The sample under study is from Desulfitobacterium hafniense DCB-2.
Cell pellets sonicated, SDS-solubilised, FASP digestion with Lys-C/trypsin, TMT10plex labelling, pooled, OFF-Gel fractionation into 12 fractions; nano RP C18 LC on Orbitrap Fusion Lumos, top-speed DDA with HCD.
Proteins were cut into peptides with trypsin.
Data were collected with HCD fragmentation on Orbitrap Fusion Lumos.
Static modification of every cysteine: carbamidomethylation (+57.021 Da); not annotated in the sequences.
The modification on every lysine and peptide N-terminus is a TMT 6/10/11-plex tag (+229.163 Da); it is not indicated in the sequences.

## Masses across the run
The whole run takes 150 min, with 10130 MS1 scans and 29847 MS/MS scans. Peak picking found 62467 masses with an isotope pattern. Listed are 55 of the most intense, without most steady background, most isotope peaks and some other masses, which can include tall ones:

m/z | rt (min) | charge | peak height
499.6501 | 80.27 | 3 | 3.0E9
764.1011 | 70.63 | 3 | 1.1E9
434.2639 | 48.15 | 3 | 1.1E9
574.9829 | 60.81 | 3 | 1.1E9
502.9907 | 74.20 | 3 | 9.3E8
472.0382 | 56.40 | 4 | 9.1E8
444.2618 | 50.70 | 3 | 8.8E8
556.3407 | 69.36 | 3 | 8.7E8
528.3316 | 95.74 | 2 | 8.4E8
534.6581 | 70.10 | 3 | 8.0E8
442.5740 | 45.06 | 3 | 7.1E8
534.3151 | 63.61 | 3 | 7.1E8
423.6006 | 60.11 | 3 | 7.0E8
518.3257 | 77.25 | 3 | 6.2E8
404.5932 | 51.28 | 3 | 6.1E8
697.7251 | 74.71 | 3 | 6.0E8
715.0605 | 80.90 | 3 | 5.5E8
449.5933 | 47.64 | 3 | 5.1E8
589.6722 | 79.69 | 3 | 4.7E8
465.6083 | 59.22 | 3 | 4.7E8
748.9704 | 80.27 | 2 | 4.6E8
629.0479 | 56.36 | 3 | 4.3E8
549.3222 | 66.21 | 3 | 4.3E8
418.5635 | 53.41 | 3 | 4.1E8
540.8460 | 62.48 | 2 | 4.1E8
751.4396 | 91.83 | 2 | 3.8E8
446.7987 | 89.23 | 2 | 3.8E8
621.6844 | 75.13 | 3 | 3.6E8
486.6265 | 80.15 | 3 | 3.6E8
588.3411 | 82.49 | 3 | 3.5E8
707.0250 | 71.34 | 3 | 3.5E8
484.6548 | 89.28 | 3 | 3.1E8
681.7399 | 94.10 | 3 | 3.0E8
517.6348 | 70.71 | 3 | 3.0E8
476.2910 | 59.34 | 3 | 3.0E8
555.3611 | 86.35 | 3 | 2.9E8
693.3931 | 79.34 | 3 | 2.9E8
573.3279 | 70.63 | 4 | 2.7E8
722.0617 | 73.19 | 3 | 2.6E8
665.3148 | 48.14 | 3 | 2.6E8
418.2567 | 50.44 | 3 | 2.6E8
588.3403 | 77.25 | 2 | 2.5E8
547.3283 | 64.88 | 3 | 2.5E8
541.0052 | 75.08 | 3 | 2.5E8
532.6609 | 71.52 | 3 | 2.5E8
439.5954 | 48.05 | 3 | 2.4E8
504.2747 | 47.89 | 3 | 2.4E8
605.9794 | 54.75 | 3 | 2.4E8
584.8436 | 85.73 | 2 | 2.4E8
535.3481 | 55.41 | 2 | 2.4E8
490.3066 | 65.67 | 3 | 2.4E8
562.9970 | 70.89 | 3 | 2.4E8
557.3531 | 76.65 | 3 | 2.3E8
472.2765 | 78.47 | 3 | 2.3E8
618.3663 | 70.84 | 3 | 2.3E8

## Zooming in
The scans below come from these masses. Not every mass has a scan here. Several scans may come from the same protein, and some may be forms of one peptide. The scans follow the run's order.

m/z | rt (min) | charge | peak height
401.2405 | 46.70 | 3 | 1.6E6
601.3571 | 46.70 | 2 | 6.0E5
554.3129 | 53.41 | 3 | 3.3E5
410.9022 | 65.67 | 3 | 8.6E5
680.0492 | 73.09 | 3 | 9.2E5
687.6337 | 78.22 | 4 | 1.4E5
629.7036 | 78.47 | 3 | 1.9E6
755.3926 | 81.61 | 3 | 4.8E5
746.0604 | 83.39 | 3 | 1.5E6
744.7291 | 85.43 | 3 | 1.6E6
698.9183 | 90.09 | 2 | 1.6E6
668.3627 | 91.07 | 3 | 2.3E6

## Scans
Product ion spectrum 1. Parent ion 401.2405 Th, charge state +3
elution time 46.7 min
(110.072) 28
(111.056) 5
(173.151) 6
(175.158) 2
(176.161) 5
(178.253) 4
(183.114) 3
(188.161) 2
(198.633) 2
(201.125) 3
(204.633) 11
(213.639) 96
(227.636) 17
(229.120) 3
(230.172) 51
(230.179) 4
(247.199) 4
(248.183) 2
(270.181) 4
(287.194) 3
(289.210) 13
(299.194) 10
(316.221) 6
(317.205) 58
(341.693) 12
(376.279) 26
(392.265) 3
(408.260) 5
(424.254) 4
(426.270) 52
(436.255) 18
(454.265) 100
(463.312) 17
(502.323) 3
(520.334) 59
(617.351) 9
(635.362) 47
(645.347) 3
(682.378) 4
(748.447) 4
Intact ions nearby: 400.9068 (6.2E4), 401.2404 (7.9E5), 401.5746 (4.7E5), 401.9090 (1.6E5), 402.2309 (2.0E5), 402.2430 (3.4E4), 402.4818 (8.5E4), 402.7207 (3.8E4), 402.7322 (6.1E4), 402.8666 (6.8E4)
Possible identities:
1. SHLDGSK (confidence 0.99)
Fragment annotation:
(110.072) 28 <immonium H>
(111.056) 5 <?>
(173.151) 6 <?>
(175.158) 2 <?>
(176.161) 5 <?>
(178.253) 4 <?>
(183.114) 3 <?>
(188.161) 2 <?>
(198.633) 2 <?>
(201.125) 3 <internal LD-CO>
(204.633) 11 <?>
(213.639) 96 <?>
(227.636) 17 <b2^2+>
(229.120) 3 <internal LD>
(230.172) 51 <cleaved tag>
(230.179) 4 <?>
(247.199) 4 <?>
(248.183) 2 <?>
(270.181) 4 <?>
(287.194) 3 <?>
(289.210) 13 <a1>
(299.194) 10 <?>
(316.221) 6 <?>
(317.205) 58 <b1>
(341.693) 12 <b4^2+>
(376.279) 26 <y1>
(392.265) 3 <?>
(408.260) 5 <?>
(424.254) 4 <?>
(426.270) 52 <a2>
(436.255) 18 <b2-H2O>
(454.265) 100 <b2>
(463.312) 17 <y2>
(502.323) 3 <y3-H2O>
(520.334) 59 <y3>
(617.351) 9 <y4-H2O>
(635.362) 47 <y4>
(645.347) 3 <?>
(682.378) 4 <b4>
(748.447) 4 <y5>

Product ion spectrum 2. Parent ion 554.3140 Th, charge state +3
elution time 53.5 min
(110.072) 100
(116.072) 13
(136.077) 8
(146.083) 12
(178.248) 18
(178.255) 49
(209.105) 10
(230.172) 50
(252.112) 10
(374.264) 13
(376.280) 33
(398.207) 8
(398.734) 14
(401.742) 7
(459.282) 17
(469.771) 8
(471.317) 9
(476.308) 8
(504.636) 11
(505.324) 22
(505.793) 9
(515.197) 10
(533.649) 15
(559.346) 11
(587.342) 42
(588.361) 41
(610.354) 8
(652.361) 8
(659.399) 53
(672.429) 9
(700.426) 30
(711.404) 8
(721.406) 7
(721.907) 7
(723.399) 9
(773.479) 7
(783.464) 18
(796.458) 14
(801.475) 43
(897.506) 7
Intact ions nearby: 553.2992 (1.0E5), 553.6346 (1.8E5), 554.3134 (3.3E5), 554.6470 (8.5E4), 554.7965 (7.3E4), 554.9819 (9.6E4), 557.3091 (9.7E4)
Possible identities:
1. TQQLTHAM(ox)EK (confidence 0.99)
Fragment annotation:
(110.072) 100 <immonium H>
(116.072) 13 <?>
(136.077) 8 <?>
(146.083) 12 <?>
(178.248) 18 <?>
(178.255) 49 <?>
(209.105) 10 <internal HA>
(230.172) 50 <cleaved tag>
(252.112) 10 <?>
(374.264) 13 <?>
(376.280) 33 <y1>
(398.207) 8 <?>
(398.734) 14 <?>
(401.742) 7 <?>
(459.282) 17 <b2>
(469.771) 8 <b6^2+>
(471.317) 9 <?>
(476.308) 8 <?>
(504.636) 11 <?>
(505.324) 22 <y2>
(505.793) 9 <?>
(515.197) 10 <?>
(533.649) 15 <?>
(559.346) 11 <a3>
(587.342) 42 <b3>
(588.361) 41 <y3-CH4SO>
(610.354) 8 <?>
(652.361) 8 <y3>
(659.399) 53 <y4-CH4SO>
(672.429) 9 <a4>
(700.426) 30 <b4>
(711.404) 8 <?>
(721.406) 7 <?>
(721.907) 7 <?>
(723.399) 9 <y4>
(773.479) 7 <a5>
(783.464) 18 <b5-H2O>
(796.458) 14 <y5-CH4SO>
(801.475) 43 <b5>
(897.506) 7 <y6-CH4SO>

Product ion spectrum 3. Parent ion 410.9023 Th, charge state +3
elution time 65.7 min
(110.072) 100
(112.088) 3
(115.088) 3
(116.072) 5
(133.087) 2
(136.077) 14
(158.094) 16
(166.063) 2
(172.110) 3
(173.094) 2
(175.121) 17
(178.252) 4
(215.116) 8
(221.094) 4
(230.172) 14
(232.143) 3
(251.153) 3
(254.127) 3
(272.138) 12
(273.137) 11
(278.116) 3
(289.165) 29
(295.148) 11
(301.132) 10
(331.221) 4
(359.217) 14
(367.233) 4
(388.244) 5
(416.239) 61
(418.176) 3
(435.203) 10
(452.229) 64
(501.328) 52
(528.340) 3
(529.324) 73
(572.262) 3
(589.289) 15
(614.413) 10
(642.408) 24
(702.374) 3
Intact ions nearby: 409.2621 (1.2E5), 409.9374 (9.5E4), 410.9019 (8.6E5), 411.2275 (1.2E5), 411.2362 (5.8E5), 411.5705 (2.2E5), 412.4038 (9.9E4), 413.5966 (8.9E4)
Possible identities:
1. EGLLHYGGR (confidence 0.99)
Fragment annotation:
(110.072) 100 <immonium H>
(112.088) 3 <immonium R-NH3>
(115.088) 3 <?>
(116.072) 5 <?>
(133.087) 2 <?>
(136.077) 14 <immonium Y>
(158.094) 16 <y1-NH3>
(166.063) 2 <?>
(172.110) 3 <?>
(173.094) 2 <?>
(175.121) 17 <y1>
(178.252) 4 <?>
(215.116) 8 <y2-NH3>
(221.094) 4 <internal YG>
(230.172) 14 <cleaved tag>
(232.143) 3 <y2>
(251.153) 3 <internal LH>
(254.127) 3 <?>
(272.138) 12 <y3-NH3>
(273.137) 11 <internal HY-CO>
(278.116) 3 <internal YGG>
(289.165) 29 <y3>
(295.148) 11 <y5^2+>
(301.132) 10 <internal HY>
(331.221) 4 <a1>
(359.217) 14 <b1>
(367.233) 4 <?>
(388.244) 5 <a2>
(416.239) 61 <b2>
(418.176) 3 <?>
(435.203) 10 <y4-NH3>
(452.229) 64 <y4>
(501.328) 52 <a3>
(528.340) 3 <?>
(529.324) 73 <b3>
(572.262) 3 <y5-NH3>
(589.289) 15 <y5>
(614.413) 10 <a4>
(642.408) 24 <b4>
(702.374) 3 <y6>

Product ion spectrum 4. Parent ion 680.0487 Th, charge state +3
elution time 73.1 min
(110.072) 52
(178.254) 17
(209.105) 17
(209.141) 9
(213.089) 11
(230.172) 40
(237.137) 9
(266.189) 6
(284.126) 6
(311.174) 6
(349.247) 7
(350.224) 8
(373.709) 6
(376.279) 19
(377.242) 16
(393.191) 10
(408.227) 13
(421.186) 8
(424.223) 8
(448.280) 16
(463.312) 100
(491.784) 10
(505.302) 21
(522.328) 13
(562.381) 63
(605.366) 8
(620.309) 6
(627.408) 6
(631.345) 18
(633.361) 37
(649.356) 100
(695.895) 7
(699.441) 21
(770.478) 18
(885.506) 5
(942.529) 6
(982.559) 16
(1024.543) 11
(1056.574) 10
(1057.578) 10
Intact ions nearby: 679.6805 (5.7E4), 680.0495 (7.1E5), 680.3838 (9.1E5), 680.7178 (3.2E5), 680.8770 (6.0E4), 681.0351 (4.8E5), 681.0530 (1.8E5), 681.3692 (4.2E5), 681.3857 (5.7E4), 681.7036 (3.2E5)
Possible identities:
1. FAGQP(ox)PVNPDAHVSK (confidence 0.60)
2. FAGQPP(ox)VNPDAHVSK (confidence 0.10)
Fragment annotation (best match):
(110.072) 52 <immonium H>
(178.254) 17 <?>
(209.105) 17 <internal AH>
(209.141) 9 <internal HV-CO>
(213.089) 11 <internal PD>
(230.172) 40 <cleaved tag>
(237.137) 9 <internal HV>
(266.189) 6 <?>
(284.126) 6 <internal PDA>
(311.174) 6 <internal PVN>
(349.247) 7 <a1>
(350.224) 8 <y4^2+>
(373.709) 6 <?>
(376.279) 19 <y1>
(377.242) 16 <b1>
(393.191) 10 <?>
(408.227) 13 <internal PVNP>
(421.186) 8 <internal PDAH>
(424.223) 8 <internal P(ox)PVN>
(448.280) 16 <b2>
(463.312) 100 <y2>
(491.784) 10 <y7^2+>
(505.302) 21 <b3>
(522.328) 13 <?>
(562.381) 63 <y3>
(605.366) 8 <a4>
(620.309) 6 <?>
(627.408) 6 <?>
(631.345) 18 <?>
(633.361) 37 <b4>
(649.356) 100 <?>
(695.895) 7 <?>
(699.441) 21 <y4>
(770.478) 18 <y5>
(885.506) 5 <y6>
(942.529) 6 <b7>
(982.559) 16 <y7>
(1024.543) 11 <?>
(1056.574) 10 <b8>
(1057.578) 10 <b8 13C>

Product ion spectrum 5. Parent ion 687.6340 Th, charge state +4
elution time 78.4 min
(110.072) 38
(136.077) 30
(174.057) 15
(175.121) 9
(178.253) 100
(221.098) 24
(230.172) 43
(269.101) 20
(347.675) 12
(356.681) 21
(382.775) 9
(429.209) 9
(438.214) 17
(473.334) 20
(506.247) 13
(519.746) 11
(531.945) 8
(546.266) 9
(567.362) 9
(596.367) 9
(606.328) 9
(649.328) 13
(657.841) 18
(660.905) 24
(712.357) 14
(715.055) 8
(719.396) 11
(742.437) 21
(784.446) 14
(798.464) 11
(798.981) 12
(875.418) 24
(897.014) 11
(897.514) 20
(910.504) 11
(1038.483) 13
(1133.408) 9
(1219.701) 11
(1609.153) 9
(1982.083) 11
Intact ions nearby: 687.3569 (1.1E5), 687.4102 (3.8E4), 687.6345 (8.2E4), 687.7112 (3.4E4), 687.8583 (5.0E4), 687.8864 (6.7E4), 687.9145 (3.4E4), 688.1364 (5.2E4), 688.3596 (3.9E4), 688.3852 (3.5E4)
Possible identities:
1. DHETYYIIYTSGSTGKPK (confidence 0.90)
Fragment annotation:
(110.072) 38 <immonium H>
(136.077) 30 <immonium Y>
(174.057) 15 <?>
(175.121) 9 <?>
(178.253) 100 <?>
(221.098) 24 <?>
(230.172) 43 <cleaved tag>
(269.101) 20 <?>
(347.675) 12 <b4-H2O^2+>
(356.681) 21 <b4^2+>
(382.775) 9 <?>
(429.209) 9 <b5-H2O^2+>
(438.214) 17 <b5^2+>
(473.334) 20 <y2>
(506.247) 13 <?>
(519.746) 11 <b6^2+>
(531.945) 8 <?>
(546.266) 9 <?>
(567.362) 9 <?>
(596.367) 9 <?>
(606.328) 9 <?>
(649.328) 13 <?>
(657.841) 18 <?>
(660.905) 24 <y9^2+>
(712.357) 14 <b4>
(715.055) 8 <?>
(719.396) 11 <?>
(742.437) 21 <y10^2+>
(784.446) 14 <?>
(798.464) 11 <?>
(798.981) 12 <y11^2+>
(875.418) 24 <b5>
(897.014) 11 <?>
(897.514) 20 <?>
(910.504) 11 <?>
(1038.483) 13 <b6>
(1133.408) 9 <?>
(1219.701) 11 <?>
(1609.153) 9 <?>
(1982.083) 11 <?>

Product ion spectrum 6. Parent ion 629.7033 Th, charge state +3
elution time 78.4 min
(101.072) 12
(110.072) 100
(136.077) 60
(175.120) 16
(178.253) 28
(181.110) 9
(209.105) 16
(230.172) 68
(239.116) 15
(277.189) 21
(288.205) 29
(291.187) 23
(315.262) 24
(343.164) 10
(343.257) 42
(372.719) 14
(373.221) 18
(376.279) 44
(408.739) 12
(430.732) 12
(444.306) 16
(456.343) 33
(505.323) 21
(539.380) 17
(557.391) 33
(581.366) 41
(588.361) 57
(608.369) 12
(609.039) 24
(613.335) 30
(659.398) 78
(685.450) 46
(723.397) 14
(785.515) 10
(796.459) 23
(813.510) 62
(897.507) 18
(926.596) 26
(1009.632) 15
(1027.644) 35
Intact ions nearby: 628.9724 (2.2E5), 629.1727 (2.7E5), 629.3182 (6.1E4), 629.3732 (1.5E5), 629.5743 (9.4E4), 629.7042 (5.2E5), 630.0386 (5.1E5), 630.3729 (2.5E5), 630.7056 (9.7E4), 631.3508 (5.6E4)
Compared with scan 2, this peptide measures about 226.17 Da heavier. Shared peaks include that scan's y1, y2 and y4. Shifted by that mass: scan 2's b2 to 685.450 (b4 here), b3 to 813.510 (b5 here), b4 to 926.596 (b6 here), b5 to 1027.644 (b7 here).
Possible identities:
1. LLTQQLTHAM(ox)EK (confidence 0.99)
Fragment annotation:
(101.072) 12 <immonium Q>
(110.072) 100 <immonium H>
(136.077) 60 <?>
(175.120) 16 <?>
(178.253) 28 <?>
(181.110) 9 <internal HA-CO>
(209.105) 16 <internal HA>
(230.172) 68 <cleaved tag>
(239.116) 15 <internal TH>
(277.189) 21 <?>
(288.205) 29 <?>
(291.187) 23 <?>
(315.262) 24 <a1>
(343.164) 10 <?>
(343.257) 42 <b1>
(372.719) 14 <?>
(373.221) 18 <?>
(376.279) 44 <y1>
(408.739) 12 <?>
(430.732) 12 <y5^2+>
(444.306) 16 <?>
(456.343) 33 <b2>
(505.323) 21 <y2>
(539.380) 17 <b3-H2O>
(557.391) 33 <b3>
(581.366) 41 <?>
(588.361) 57 <y3-CH4SO>
(608.369) 12 <precursor-CH4SO^3+>
(609.039) 24 <?>
(613.335) 30 <?>
(659.398) 78 <y4-CH4SO>
(685.450) 46 <b4>
(723.397) 14 <y4>
(785.515) 10 <a5>
(796.459) 23 <y5-CH4SO>
(813.510) 62 <b5>
(897.507) 18 <y6-CH4SO>
(926.596) 26 <b6>
(1009.632) 15 <b7-H2O>
(1027.644) 35 <b7>

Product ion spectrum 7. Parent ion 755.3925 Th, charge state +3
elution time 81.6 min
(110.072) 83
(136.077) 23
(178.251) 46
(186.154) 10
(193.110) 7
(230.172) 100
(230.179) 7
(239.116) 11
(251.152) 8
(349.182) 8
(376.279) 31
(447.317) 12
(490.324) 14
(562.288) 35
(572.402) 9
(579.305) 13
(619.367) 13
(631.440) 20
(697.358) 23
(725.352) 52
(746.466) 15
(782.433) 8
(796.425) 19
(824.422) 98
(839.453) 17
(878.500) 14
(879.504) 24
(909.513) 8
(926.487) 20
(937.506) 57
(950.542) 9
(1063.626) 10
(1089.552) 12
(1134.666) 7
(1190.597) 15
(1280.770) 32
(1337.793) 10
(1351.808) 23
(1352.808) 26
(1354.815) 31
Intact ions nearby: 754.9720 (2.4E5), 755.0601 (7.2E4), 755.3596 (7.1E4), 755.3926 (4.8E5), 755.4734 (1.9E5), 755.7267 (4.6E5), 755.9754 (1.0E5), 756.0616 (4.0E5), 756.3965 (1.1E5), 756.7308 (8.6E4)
Possible identities:
1. NW(diox)YVIHTYSGYENK (confidence 0.90)
Fragment annotation:
(110.072) 83 <immonium H>
(136.077) 23 <immonium Y>
(178.251) 46 <?>
(186.154) 10 <?>
(193.110) 7 <?>
(230.172) 100 <cleaved tag>
(230.179) 7 <?>
(239.116) 11 <internal HT>
(251.152) 8 <internal IH>
(349.182) 8 <?>
(376.279) 31 <y1>
(447.317) 12 <?>
(490.324) 14 <y2>
(562.288) 35 <b2>
(572.402) 9 <?>
(579.305) 13 <b7-H2O^2+>
(619.367) 13 <y3>
(631.440) 20 <?>
(697.358) 23 <a3>
(725.352) 52 <b3>
(746.466) 15 <?>
(782.433) 8 <y4>
(796.425) 19 <a4>
(824.422) 98 <b4>
(839.453) 17 <y5>
(878.500) 14 <?>
(879.504) 24 <?>
(909.513) 8 <a5>
(926.487) 20 <y6>
(937.506) 57 <b5>
(950.542) 9 <?>
(1063.626) 10 <?>
(1089.552) 12 <y7>
(1134.666) 7 <?>
(1190.597) 15 <y8>
(1280.770) 32 <?>
(1337.793) 10 <?>
(1351.808) 23 <?>
(1352.808) 26 <?>
(1354.815) 31 <?>

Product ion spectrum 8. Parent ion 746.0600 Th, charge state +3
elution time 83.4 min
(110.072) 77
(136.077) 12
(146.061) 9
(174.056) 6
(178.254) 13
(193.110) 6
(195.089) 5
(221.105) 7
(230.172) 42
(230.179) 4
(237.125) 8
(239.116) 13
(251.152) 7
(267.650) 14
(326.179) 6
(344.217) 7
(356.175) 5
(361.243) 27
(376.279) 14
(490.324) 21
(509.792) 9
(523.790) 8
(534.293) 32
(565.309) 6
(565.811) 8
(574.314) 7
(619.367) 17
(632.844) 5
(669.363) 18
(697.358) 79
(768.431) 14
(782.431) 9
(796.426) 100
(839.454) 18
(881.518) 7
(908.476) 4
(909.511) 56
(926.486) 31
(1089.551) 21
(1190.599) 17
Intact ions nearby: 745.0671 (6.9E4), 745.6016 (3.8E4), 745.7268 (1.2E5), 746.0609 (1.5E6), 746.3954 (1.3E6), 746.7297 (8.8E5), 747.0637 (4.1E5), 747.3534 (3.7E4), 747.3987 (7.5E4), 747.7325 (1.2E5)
Compared with scan 7, this peptide measures about 28.00 Da lighter. Shared peaks include scan 7's y1, y2, y3, y4, y5, y6, y7 and y8. Shifted by that mass: scan 7's b2 to 534.293, b3 to 697.358, b4 to 796.426, b5 to 909.511.
Possible identities:
1. NW(kyn)YVIHTYSGYENK (confidence 0.90)
Fragment annotation:
(110.072) 77 <immonium H>
(136.077) 12 <immonium Y>
(146.061) 9 <?>
(174.056) 6 <?>
(178.254) 13 <?>
(193.110) 6 <?>
(195.089) 5 <?>
(221.105) 7 <internal HT-H2O>
(230.172) 42 <cleaved tag>
(230.179) 4 <?>
(237.125) 8 <?>
(239.116) 13 <internal HT>
(251.152) 7 <internal IH>
(267.650) 14 <?>
(326.179) 6 <?>
(344.217) 7 <b1>
(356.175) 5 <?>
(361.243) 27 <?>
(376.279) 14 <y1>
(490.324) 21 <y2>
(509.792) 9 <?>
(523.790) 8 <b6^2+>
(534.293) 32 <b2>
(565.309) 6 <b7-H2O^2+>
(565.811) 8 <b7-H2O^2+ 13C>
(574.314) 7 <b7^2+>
(619.367) 17 <y3>
(632.844) 5 <?>
(669.363) 18 <a3>
(697.358) 79 <b3>
(768.431) 14 <a4>
(782.431) 9 <y4>
(796.426) 100 <b4>
(839.454) 18 <y5>
(881.518) 7 <a5>
(908.476) 4 <y6-H2O>
(909.511) 56 <b5>
(926.486) 31 <y6>
(1089.551) 21 <y7>
(1190.599) 17 <y8>

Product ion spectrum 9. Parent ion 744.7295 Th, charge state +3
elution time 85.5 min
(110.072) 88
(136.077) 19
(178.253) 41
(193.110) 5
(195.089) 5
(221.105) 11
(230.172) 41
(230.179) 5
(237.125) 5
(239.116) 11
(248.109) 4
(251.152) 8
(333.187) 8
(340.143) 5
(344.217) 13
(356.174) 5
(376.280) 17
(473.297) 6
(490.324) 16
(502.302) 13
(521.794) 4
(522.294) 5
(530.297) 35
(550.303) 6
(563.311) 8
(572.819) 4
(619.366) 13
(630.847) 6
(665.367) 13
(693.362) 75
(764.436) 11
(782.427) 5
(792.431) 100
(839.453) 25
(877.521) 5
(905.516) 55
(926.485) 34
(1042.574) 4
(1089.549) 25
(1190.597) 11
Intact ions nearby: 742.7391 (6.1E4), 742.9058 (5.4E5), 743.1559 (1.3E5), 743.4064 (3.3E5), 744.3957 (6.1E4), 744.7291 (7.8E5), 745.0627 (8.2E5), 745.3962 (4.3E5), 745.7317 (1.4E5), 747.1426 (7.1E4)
Compared with scan 8, the neutral mass is about 3.99 Da lighter. Recurring here: scan 8's y1, y2, y3, y4, y5, y6, y7 and y8. Shifted by that mass, divided by the ion's charge: that scan's b2 to 530.297, b3 to 693.362, b4 to 792.431, b5 to 905.516, b6^2+ to 521.794.
Possible identities:
1. NWYVIHTYSGYENK (confidence 0.99)
Fragment annotation:
(110.072) 88 <immonium H>
(136.077) 19 <immonium Y>
(178.253) 41 <?>
(193.110) 5 <?>
(195.089) 5 <?>
(221.105) 11 <internal HT-H2O>
(230.172) 41 <cleaved tag>
(230.179) 5 <?>
(237.125) 5 <?>
(239.116) 11 <internal HT>
(248.109) 4 <?>
(251.152) 8 <internal IH>
(333.187) 8 <?>
(340.143) 5 <?>
(344.217) 13 <b1>
(356.174) 5 <?>
(376.280) 17 <y1>
(473.297) 6 <y2-NH3>
(490.324) 16 <y2>
(502.302) 13 <a2>
(521.794) 4 <b6^2+>
(522.294) 5 <b6^2+ 13C>
(530.297) 35 <b2>
(550.303) 6 <?>
(563.311) 8 <b7-H2O^2+>
(572.819) 4 <?>
(619.366) 13 <y3>
(630.847) 6 <?>
(665.367) 13 <a3>
(693.362) 75 <b3>
(764.436) 11 <a4>
(782.427) 5 <y4>
(792.431) 100 <b4>
(839.453) 25 <y5>
(877.521) 5 <a5>
(905.516) 55 <b5>
(926.485) 34 <y6>
(1042.574) 4 <b6>
(1089.549) 25 <y7>
(1190.597) 11 <y8>

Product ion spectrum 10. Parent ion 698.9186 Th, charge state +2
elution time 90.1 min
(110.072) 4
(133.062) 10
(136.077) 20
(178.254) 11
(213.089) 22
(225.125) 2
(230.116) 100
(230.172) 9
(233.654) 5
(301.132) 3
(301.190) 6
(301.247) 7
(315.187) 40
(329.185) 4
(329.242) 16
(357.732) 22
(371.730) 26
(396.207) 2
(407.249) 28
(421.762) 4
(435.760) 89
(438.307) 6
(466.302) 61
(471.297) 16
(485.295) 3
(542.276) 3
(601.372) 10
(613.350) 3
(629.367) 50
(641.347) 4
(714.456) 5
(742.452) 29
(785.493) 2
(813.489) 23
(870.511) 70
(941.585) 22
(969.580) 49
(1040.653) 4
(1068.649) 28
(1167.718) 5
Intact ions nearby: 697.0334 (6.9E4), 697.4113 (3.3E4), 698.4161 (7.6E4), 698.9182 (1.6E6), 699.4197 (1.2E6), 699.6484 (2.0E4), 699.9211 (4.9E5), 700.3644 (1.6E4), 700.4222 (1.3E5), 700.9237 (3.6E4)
Possible identities:
1. VHYLAGVVVPN (confidence 0.99)
Fragment annotation:
(110.072) 4 <immonium H>
(133.062) 10 <y1>
(136.077) 20 <immonium Y>
(178.254) 11 <?>
(213.089) 22 <y2-NH3>
(225.125) 2 <?>
(230.116) 100 <y2>
(230.172) 9 <cleaved tag>
(233.654) 5 <?>
(301.132) 3 <internal HY>
(301.190) 6 <?>
(301.247) 7 <a1>
(315.187) 40 <?>
(329.185) 4 <y3>
(329.242) 16 <b1>
(357.732) 22 <?>
(371.730) 26 <?>
(396.207) 2 <?>
(407.249) 28 <b5^2+>
(421.762) 4 <?>
(435.760) 89 <b6^2+>
(438.307) 6 <a2>
(466.302) 61 <b2>
(471.297) 16 <?>
(485.295) 3 <b7^2+>
(542.276) 3 <?>
(601.372) 10 <a3>
(613.350) 3 <?>
(629.367) 50 <b3>
(641.347) 4 <?>
(714.456) 5 <a4>
(742.452) 29 <b4>
(785.493) 2 <a5>
(813.489) 23 <b5>
(870.511) 70 <b6>
(941.585) 22 <a7>
(969.580) 49 <b7>
(1040.653) 4 <a8>
(1068.649) 28 <b8>
(1167.718) 5 <b9>

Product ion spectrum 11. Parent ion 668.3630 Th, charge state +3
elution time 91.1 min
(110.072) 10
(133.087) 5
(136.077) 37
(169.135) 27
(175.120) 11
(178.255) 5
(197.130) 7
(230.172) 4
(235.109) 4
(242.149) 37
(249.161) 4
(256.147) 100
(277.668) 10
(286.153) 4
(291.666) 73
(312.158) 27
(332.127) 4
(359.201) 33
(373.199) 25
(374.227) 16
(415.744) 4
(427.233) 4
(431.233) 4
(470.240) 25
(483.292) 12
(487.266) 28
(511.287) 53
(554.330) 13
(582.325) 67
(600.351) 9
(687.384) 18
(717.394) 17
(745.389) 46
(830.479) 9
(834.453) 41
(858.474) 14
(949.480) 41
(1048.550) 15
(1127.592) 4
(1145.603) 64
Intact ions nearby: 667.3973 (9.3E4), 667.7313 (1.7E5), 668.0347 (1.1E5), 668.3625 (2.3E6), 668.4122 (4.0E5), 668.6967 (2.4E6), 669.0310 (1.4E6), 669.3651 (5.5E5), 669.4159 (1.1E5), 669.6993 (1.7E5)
Possible identities:
1. SGHAYIPVDFSLPSQR (confidence 0.99)
Fragment annotation:
(110.072) 10 <immonium H>
(133.087) 5 <?>
(136.077) 37 <immonium Y>
(169.135) 27 <internal PV-CO>
(175.120) 11 <y1>
(178.255) 5 <?>
(197.130) 7 <internal PV>
(230.172) 4 <cleaved tag>
(235.109) 4 <internal AY>
(242.149) 37 <?>
(249.161) 4 <?>
(256.147) 100 <b3^2+>
(277.668) 10 <?>
(286.153) 4 <y2-NH3>
(291.666) 73 <b4^2+>
(312.158) 27 <internal PVD>
(332.127) 4 <?>
(359.201) 33 <?>
(373.199) 25 <b5^2+>
(374.227) 16 <b2>
(415.744) 4 <?>
(427.233) 4 <?>
(431.233) 4 <?>
(470.240) 25 <y4-NH3>
(483.292) 12 <a3>
(487.266) 28 <y4>
(511.287) 53 <b3>
(554.330) 13 <a4>
(582.325) 67 <b4>
(600.351) 9 <y5>
(687.384) 18 <y6>
(717.394) 17 <a5>
(745.389) 46 <b5>
(830.479) 9 <a6>
(834.453) 41 <y7>
(858.474) 14 <b6>
(949.480) 41 <y8>
(1048.550) 15 <y9>
(1127.592) 4 <y10-H2O>
(1145.603) 64 <y10>

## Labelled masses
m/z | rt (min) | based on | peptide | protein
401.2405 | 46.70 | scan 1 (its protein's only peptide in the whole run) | SHLDGSK | tgt (rests on one peptide)
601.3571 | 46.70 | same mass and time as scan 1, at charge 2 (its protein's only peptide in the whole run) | SHLDGSK | tgt (rests on one peptide)
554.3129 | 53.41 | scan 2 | TQQLTHAM(ox)EK | DUF1156 domain-containing protein (B8FV57)
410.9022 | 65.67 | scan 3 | EGLLHYGGR | dltA
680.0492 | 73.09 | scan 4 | FAGQP(ox)PVNPDAHVSK (uncertain) | DUF1156 domain-containing protein (B8FV57), if the peptide is right
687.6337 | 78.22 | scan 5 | DHETYYIIYTSGSTGKPK | dltA
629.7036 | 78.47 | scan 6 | LLTQQLTHAM(ox)EK | DUF1156 domain-containing protein (B8FV57)
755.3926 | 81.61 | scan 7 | NW(diox)YVIHTYSGYENK | nusG
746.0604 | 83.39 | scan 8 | NW(kyn)YVIHTYSGYENK | nusG
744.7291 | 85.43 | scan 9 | NWYVIHTYSGYENK | nusG
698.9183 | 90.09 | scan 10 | VHYLAGVVVPN | dltA
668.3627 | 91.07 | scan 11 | SGHAYIPVDFSLPSQR | dltA

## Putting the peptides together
- Scans 2 and 6: 2 peptides of DUF1156 domain-containing protein (Dhaf_0638, B8FV57). These scans cover residues 819-830 of its 906 residues. Scan 4 may belong here too.
- Scans 3, 5, 10 and 11: 4 peptides of D-alanine--D-alanyl carrier protein ligase (dltA, B8FZF0). These scans cover residues 74-89, 142-159, 392-400 and 441-451 of its 506 residues.